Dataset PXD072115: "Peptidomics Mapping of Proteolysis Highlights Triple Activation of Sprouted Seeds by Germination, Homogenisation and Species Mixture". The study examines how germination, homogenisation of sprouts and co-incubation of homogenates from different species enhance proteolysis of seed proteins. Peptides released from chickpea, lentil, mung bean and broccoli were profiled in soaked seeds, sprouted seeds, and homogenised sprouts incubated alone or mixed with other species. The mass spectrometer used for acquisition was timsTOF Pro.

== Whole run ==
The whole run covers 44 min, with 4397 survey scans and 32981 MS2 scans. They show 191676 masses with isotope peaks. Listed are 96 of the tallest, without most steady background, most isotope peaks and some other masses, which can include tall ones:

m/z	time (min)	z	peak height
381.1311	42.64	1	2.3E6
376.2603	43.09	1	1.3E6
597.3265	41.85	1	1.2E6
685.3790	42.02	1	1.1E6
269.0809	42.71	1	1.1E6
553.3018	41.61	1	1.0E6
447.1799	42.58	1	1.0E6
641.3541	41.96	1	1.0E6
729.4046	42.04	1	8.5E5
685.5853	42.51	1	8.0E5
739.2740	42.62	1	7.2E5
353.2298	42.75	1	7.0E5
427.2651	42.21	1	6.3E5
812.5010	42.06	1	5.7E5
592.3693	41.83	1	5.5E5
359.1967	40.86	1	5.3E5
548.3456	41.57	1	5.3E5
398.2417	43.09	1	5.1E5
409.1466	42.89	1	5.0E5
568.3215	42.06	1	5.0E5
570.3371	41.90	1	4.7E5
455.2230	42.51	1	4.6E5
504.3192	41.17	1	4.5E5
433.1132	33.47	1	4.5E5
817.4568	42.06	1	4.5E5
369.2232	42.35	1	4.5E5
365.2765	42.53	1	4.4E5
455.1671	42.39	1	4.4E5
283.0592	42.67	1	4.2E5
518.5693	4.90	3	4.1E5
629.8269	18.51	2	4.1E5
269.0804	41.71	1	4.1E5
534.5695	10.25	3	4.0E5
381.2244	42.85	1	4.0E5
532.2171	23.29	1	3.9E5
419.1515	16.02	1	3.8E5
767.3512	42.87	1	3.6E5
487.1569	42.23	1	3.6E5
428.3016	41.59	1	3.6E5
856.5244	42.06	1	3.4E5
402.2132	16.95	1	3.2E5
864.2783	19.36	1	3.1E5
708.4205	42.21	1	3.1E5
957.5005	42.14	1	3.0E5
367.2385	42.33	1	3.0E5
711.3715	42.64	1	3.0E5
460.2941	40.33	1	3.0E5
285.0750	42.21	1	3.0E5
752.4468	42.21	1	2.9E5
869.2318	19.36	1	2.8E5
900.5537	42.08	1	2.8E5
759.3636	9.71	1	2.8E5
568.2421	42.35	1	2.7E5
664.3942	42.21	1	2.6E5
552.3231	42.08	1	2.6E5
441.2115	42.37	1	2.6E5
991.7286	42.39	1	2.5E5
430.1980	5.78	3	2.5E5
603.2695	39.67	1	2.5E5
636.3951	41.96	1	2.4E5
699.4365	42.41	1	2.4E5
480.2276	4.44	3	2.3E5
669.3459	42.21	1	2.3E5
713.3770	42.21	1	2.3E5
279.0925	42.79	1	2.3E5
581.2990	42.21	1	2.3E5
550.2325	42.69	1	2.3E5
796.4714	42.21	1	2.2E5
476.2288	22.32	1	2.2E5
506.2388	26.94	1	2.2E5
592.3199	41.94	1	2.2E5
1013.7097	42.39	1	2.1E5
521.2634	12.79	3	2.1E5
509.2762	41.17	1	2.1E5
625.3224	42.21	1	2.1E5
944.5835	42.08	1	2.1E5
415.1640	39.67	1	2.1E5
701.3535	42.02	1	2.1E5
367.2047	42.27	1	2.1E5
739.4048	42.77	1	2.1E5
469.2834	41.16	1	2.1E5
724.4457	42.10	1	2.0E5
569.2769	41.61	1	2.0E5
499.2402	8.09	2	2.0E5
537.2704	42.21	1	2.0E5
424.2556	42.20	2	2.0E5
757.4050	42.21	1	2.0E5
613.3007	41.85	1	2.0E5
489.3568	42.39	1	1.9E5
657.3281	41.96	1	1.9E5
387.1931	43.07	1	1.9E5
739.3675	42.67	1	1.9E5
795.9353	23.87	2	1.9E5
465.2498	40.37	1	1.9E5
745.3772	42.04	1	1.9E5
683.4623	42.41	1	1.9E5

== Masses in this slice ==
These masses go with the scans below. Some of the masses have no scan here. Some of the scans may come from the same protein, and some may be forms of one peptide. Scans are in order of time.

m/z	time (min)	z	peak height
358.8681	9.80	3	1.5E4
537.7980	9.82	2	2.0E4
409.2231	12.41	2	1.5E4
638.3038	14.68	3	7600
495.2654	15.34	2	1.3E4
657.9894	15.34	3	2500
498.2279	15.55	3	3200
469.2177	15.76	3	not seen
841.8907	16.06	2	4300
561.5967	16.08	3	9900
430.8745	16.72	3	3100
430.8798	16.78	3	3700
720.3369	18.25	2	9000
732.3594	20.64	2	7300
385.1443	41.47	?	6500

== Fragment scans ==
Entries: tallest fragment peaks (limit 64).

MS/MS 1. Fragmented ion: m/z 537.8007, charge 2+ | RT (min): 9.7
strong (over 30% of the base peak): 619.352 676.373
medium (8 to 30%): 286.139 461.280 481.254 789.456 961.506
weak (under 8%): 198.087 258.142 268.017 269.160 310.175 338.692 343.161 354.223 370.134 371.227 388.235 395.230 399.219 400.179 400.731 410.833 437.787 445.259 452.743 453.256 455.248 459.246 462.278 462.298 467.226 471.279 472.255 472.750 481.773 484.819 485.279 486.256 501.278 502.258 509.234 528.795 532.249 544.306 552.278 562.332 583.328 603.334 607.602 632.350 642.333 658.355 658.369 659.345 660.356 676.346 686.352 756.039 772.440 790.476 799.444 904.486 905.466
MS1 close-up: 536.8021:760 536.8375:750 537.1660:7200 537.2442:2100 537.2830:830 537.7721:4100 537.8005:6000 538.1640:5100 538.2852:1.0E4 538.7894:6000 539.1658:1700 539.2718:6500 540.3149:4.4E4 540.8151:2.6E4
Possible identities:
* IGDIGGTGKTR 0.99
Protein: Seed biotin-containing protein SBP65 (LOC101504303, A0A1S2XET4)
Labelled peaks:
a3 258.142
b3 286.139
y6 2+ 310.175
y7 2+ 338.692
GDIG internal 343.161
a4 371.227
y8 2+ 395.230
b4 399.219
y9 2+ 452.743
y4 461.280
y10-H2O 2+ 472.255
y10-NH3 2+ 472.750
y10 2+ 481.254
prec-H2O 2+ 528.795
y5 562.332
y6 619.352
y7-H2O 658.369
y7-NH3 659.345
y7 676.373
y8-NH3 772.440
y8 789.456
b9 799.444
y9 904.486
y10 961.506

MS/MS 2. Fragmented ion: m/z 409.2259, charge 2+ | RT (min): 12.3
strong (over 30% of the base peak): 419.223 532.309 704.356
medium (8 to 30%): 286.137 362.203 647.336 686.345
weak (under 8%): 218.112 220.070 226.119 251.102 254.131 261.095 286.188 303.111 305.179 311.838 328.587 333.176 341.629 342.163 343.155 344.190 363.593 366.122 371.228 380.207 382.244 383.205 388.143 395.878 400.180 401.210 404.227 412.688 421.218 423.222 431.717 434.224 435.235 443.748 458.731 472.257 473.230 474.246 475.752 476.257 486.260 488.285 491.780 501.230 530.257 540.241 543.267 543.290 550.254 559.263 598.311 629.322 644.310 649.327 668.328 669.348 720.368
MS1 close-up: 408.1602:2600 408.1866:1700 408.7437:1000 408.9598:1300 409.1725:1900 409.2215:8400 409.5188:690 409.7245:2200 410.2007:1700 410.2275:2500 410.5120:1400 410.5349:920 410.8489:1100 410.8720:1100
Against scan 1, this peptide measures about 257.15 Da lighter. Shared peaks include that scan's b3. Shifted by that mass: scan 1's y5 to 305.179 (y3 here), y6 to 362.203 (y4 here), y7 to 419.223 (y5 here), y8 to 532.309 (y6 here), y9 to 647.336 (y7 here).
Possible identities:
* IGDIGGTGK 0.99
Protein: Seed biotin-containing protein SBP65 (LOC101504303, A0A1S2XET4)
Labelled peaks:
b3 286.137
y3 305.179
y4-H2O 344.190
y4 362.203
y5-H2O 401.210
y5 419.223
y6 532.309
y7-H2O 629.322
y7 647.336
y8-H2O 686.345
y8 704.356

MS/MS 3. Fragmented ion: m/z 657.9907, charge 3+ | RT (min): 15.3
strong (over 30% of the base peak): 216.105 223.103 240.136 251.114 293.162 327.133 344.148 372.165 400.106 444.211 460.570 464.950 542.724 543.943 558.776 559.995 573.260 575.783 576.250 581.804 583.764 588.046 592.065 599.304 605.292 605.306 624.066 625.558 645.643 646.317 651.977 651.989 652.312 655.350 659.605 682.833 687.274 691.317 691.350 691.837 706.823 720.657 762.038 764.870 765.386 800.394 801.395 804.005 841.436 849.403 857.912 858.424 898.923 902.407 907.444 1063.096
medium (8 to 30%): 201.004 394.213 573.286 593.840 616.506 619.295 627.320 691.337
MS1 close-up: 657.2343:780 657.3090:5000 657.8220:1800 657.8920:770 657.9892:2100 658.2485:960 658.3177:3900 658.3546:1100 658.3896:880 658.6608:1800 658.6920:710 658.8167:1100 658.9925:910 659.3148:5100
Possible identities:
* GTVDAFQQNEINKDHAGK 0.90
Protein: Seed biotin-containing protein SBP65 (LOC101504303, A0A1S2XET4)
Labelled peaks:
b3-H2O 240.136
b5 444.211
b6-H2O 573.260
y11 2+ 627.320
prec-H2O 3+ 651.989
prec-NH3 3+ 652.312
y6 655.350
y12-NH3 2+ 682.833
y12 2+ 691.350
y13 2+ 764.870
y14 2+ 800.394
b15 2+ 849.403
y15 2+ 857.912
y16-NH3 2+ 898.923
y16 2+ 907.444

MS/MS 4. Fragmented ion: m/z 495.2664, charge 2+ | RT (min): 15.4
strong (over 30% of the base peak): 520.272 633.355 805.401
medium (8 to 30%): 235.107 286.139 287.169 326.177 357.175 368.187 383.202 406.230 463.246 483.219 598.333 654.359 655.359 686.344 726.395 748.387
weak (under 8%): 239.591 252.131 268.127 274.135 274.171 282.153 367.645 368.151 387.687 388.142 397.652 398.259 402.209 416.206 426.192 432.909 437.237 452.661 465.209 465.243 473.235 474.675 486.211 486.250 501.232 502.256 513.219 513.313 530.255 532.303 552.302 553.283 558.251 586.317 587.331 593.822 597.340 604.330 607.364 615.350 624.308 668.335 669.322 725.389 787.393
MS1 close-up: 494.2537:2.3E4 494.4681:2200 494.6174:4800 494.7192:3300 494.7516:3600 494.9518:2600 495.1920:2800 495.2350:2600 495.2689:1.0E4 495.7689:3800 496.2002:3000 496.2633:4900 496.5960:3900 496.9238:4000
Possible identities:
* AIGDIGGTGKT 0.99
Protein: Seed biotin-containing protein SBP65 (LOC101504303, A0A1S2XET4)
Labelled peaks:
y6-NH3 2+ 252.131
IGD internal 286.139
y3-H2O 287.169
b4 357.175
y4 406.230
y5 463.246
y6-H2O 502.256
y6 520.272
y7-H2O 615.350
y7 633.355
y8 748.387
y9-H2O 787.393
y9 805.401

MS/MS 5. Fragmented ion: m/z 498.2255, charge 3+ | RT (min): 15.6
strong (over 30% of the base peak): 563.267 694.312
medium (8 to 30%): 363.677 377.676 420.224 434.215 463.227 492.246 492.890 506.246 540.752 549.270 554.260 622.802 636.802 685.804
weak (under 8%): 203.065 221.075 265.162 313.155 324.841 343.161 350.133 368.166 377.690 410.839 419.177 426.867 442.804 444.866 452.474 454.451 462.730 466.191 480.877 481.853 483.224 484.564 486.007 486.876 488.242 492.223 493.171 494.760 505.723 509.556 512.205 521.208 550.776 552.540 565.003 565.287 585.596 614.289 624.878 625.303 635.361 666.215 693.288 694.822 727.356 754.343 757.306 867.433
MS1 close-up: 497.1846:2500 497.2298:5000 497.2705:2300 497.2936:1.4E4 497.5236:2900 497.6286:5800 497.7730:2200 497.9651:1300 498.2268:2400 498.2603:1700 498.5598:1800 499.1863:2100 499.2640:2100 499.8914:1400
Possible identities:
* TRETHELGSNFDS 0.99
Protein: Seed biotin-containing protein SBP65 (LOC101504303, A0A1S2XET4)
Labelled peaks:
y2-H2O 203.065
y2 221.075
b5 2+ 313.155
y3-H2O 350.133
b6 2+ 377.676
b7 2+ 434.215
b8 2+ 462.730
b4 488.242
prec-H2O 3+ 492.223
b9 2+ 506.246
b10-H2O 2+ 554.260
b10 2+ 563.267
b5 625.303
b11 2+ 636.802
b12-NH3 2+ 685.804
b12 2+ 694.312
b6 754.343
b7 867.433

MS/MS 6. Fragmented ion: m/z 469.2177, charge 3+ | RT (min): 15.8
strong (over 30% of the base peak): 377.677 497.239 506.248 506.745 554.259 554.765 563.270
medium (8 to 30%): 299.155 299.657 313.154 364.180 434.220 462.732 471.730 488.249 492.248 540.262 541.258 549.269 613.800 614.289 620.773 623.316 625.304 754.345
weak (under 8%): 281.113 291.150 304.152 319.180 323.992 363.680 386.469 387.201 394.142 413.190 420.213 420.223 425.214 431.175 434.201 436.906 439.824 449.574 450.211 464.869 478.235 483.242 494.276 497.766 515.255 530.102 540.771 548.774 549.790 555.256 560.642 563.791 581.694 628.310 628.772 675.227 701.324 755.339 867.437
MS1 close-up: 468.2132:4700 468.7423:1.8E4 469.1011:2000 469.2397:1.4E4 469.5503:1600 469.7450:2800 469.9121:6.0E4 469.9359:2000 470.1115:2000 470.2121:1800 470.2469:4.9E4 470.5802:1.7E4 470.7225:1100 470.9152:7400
Relative to scan 5, this peptide measures about 87.02 Da lighter. The peaks in common include that scan's b5 2+, b6, b6 2+, b7, b7 2+, b8 2+, b9 2+ and b10 2+.
Possible identities:
* TRETHELGSNFD 0.99
Protein: Seed biotin-containing protein SBP65 (LOC101504303, A0A1S2XET4)
Labelled peaks:
y2 281.113
b5-H2O 2+ 304.152
b5 2+ 313.154
b6 2+ 377.677
b3 387.201
b7-H2O 2+ 425.214
b7 2+ 434.220
b8 2+ 462.732
b4 488.249
b9-H2O 2+ 497.239
b9 2+ 506.248
b9 2+ iso1 506.745
b10-H2O 2+ 554.259
b10-NH3 2+ 554.765
b10 2+ 563.270
b5 625.304
b6 754.345
b7 867.437

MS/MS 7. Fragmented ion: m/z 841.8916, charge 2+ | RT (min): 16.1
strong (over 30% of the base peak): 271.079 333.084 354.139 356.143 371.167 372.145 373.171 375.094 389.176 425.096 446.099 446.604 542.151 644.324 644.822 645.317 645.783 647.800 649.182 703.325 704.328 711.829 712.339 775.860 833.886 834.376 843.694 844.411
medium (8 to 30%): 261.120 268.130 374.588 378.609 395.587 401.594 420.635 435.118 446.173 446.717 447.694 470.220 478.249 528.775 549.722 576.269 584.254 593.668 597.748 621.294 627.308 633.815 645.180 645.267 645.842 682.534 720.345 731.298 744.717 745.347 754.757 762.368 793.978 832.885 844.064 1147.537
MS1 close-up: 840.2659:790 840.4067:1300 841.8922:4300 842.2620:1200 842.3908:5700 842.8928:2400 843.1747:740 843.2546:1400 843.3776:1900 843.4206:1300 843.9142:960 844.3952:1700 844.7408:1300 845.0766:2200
Possible identities:
* DKEPPHGTVDAFQQN 0.99
Protein: Seed biotin-containing protein SBP65 (LOC101504303, A0A1S2XET4)
Labelled peaks:
y2 261.120
b3-NH3 356.143
y3-H2O 371.167
y3-NH3 372.145
b3 373.171
y3 389.176
b4 470.220
b12 2+ 647.800
b13-NH3 2+ 703.325
b6 704.328
b13 2+ 711.829
y13 2+ 720.345
b14 2+ 775.860
prec-H2O 2+ 832.885
b8-H2O 844.411
b11 1147.537

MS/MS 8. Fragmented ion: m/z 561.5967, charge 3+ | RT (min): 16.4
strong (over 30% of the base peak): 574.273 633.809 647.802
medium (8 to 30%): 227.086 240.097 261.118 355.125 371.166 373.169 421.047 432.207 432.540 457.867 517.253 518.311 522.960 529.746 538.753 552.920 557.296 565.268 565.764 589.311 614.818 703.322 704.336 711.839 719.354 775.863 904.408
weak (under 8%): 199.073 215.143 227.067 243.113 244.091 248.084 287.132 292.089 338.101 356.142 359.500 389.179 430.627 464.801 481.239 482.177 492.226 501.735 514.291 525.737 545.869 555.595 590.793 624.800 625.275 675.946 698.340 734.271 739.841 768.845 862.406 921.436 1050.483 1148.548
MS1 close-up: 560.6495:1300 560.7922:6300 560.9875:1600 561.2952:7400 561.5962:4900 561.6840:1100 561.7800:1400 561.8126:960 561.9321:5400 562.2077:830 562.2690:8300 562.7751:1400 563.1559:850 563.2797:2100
Same neutral mass as scan 7, in a different charge state and at about the same time. The peaks in common include scan 7's b3, b6, b12 2+, b13 2+, b14 2+, y2 and y3.
Possible identities:
* DKEPPHGTVDAFQQN 0.99
Protein: Seed biotin-containing protein SBP65 (LOC101504303, A0A1S2XET4)
Labelled peaks:
y2-NH3 244.091
y2 261.118
b3-NH3 356.142
y3-H2O 371.166
b3 373.169
y3 389.179
b9 2+ 481.239
b10-H2O 2+ 529.746
b10 2+ 538.753
prec-H2O 3+ 555.595
b11-H2O 2+ 565.268
b11-NH3 2+ 565.764
b11 2+ 574.273
PPHGTV internal 589.311
b12 2+ 647.802
b13-NH3 2+ 703.322
b6 704.336
b13 2+ 711.839
b14 2+ 775.863
b8 862.406
y8-H2O 904.408

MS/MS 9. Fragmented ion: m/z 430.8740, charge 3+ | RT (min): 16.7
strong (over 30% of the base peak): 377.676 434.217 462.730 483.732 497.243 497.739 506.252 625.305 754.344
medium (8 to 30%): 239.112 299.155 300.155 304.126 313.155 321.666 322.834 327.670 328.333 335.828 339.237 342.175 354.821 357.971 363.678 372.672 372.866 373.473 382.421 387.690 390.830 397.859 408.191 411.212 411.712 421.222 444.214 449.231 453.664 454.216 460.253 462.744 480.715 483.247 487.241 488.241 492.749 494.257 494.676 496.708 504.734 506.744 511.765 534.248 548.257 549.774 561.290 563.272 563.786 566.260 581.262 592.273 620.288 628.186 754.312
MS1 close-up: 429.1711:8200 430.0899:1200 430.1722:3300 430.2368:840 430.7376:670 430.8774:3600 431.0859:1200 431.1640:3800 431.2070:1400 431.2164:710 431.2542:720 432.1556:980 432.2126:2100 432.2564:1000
Relative to scan 6, the neutral mass is about 115.03 Da lighter. The peaks in common include that scan's b5, b5 2+, b6, b6 2+, b7 2+, b8 2+, b9 2+ and b10 2+.
Possible identities:
* TRETHELGSNF 0.99
Protein: Seed biotin-containing protein SBP65 (LOC101504303, A0A1S2XET4)
Labelled peaks:
TH internal 239.112
ELG internal 300.155
b5 2+ 313.155
b6 2+ 377.676
b7 2+ 434.217
b8-NH3 2+ 454.216
a4 460.253
b8 2+ 462.730
b4 488.241
b9-H2O 2+ 497.243
b9-NH3 2+ 497.739
b9 2+ 506.252
b10 2+ 563.272
b5 625.305
b6 754.344

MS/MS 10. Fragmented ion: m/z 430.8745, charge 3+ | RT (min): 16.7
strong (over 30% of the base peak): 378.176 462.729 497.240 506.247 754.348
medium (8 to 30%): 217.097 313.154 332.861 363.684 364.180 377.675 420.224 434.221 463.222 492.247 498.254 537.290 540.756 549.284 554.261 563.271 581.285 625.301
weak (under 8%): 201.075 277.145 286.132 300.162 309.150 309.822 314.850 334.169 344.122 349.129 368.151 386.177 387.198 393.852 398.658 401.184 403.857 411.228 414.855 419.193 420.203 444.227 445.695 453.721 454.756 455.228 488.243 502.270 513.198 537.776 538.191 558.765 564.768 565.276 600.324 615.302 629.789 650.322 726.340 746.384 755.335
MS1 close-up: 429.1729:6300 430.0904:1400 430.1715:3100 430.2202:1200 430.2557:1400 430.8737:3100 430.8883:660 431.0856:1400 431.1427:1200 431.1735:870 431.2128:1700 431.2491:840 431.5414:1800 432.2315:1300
Same precursor as scan 9 and at about the same time. Shared peaks include that scan's b5, b5 2+, b6, b6 2+, b7 2+, b8 2+, b9 2+ and b10 2+.
Possible identities:
* TRETHELGSNF 0.99
Protein: Seed biotin-containing protein SBP65 (LOC101504303, A0A1S2XET4)
Labelled peaks:
b5 2+ 313.154
b6 2+ 377.675
b3 387.198
b7 2+ 434.221
b8-H2O 2+ 453.721
b8 2+ 462.729
b4 488.243
b9-H2O 2+ 497.240
b9 2+ 506.247
b10-H2O 2+ 554.261
b10 2+ 563.271
b5 625.301
b6 754.348

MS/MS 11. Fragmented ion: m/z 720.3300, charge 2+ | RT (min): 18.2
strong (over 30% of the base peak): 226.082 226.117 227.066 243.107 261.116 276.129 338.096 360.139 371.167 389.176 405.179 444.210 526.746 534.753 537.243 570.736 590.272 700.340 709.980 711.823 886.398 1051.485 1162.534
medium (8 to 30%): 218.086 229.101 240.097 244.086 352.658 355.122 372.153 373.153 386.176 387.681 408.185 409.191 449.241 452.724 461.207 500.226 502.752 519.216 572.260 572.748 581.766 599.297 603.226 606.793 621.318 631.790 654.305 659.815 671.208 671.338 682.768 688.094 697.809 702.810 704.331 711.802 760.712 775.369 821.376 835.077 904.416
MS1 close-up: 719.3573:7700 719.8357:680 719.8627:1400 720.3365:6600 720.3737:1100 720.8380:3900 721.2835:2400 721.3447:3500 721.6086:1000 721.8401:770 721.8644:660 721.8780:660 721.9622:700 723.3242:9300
Relative to scan 8, the neutral mass is about 243.12 Da lighter. Recurring here: scan 8's y2 and y3. Moved by the same mass, divided by the ion's charge: scan 8's b6 to 461.207 (b4 here), b13 2+ to 590.272 (b11 2+ here), b14 2+ to 654.305 (b12 2+ here).
Possible identities:
* EPPHGTVDAFQQN 0.99
Protein: Seed biotin-containing protein SBP65 (LOC101504303, A0A1S2XET4)
Labelled peaks:
y2-H2O 243.107
y2 261.116
y3-H2O 371.167
y3-NH3 372.153
y3 389.176
b8-H2O 2+ 408.185
b4 461.207
b5-H2O 500.226
y4-NH3 519.216
b11-NH3 2+ 581.766
b11 2+ 590.272
b12 2+ 654.305
b7-H2O 700.340
prec-NH3 2+ 711.823
y7 821.376
b9-H2O 886.398
b9 904.416
b10 1051.485
b11-NH3 1162.534

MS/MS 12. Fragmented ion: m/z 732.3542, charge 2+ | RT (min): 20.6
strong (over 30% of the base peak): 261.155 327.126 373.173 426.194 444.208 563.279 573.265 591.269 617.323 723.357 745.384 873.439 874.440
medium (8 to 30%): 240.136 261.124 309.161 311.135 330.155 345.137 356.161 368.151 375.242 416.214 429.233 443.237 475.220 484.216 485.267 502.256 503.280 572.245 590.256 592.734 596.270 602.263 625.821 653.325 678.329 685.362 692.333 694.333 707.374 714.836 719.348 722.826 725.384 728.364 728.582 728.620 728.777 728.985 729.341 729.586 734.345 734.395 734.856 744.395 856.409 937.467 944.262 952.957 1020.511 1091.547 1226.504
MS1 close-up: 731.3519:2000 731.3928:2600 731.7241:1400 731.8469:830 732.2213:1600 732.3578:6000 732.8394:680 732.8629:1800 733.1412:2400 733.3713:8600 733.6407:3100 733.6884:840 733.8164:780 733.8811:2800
Possible identities:
* GTVDAFQQNEINK 0.90
Protein: Seed biotin-containing protein SBP65 (LOC101504303, A0A1S2XET4)
Labelled peaks:
b3-H2O 240.136
y2 261.155
b4 373.173
a5 416.214
b5-H2O 426.194
b5 444.208
y4-H2O 485.267
y4 503.280
a6 563.279
b6-H2O 573.265
b6 591.269
y5 617.323
y11 2+ 653.325
b7 719.348
prec-H2O 2+ 723.357
y6-NH3 728.364
y6 745.384
y7-NH3 856.409
y7 873.439
y8 1020.511
y9 1091.547

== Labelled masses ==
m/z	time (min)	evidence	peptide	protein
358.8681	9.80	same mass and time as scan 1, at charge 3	IGDIGGTGKTR	Seed biotin-containing protein SBP65 (A0A1S2XET4)
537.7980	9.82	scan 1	IGDIGGTGKTR	Seed biotin-containing protein SBP65 (A0A1S2XET4)
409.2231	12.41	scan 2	IGDIGGTGK	Seed biotin-containing protein SBP65 (A0A1S2XET4)
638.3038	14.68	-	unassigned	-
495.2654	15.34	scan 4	AIGDIGGTGKT	Seed biotin-containing protein SBP65 (A0A1S2XET4)
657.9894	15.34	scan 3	GTVDAFQQNEINKDHAGK	Seed biotin-containing protein SBP65 (A0A1S2XET4)
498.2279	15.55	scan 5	TRETHELGSNFDS	Seed biotin-containing protein SBP65 (A0A1S2XET4)
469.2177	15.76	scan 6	TRETHELGSNFD	Seed biotin-containing protein SBP65 (A0A1S2XET4)
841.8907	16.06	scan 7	DKEPPHGTVDAFQQN	Seed biotin-containing protein SBP65 (A0A1S2XET4)
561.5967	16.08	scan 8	DKEPPHGTVDAFQQN	Seed biotin-containing protein SBP65 (A0A1S2XET4)
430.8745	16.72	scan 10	TRETHELGSNF	Seed biotin-containing protein SBP65 (A0A1S2XET4)
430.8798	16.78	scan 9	TRETHELGSNF	Seed biotin-containing protein SBP65 (A0A1S2XET4)
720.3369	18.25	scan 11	EPPHGTVDAFQQN	Seed biotin-containing protein SBP65 (A0A1S2XET4)
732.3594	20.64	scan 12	GTVDAFQQNEINK	Seed biotin-containing protein SBP65 (A0A1S2XET4)
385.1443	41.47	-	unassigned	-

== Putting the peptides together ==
- Scans 1, 2, 3, 4, 5, 6, 7, 8, 9, 10, 11 and 12: 10 peptides of Seed biotin-containing protein SBP65 (LOC101504303, A0A1S2XET4). These scans cover residues 40-86 of its 667 residues.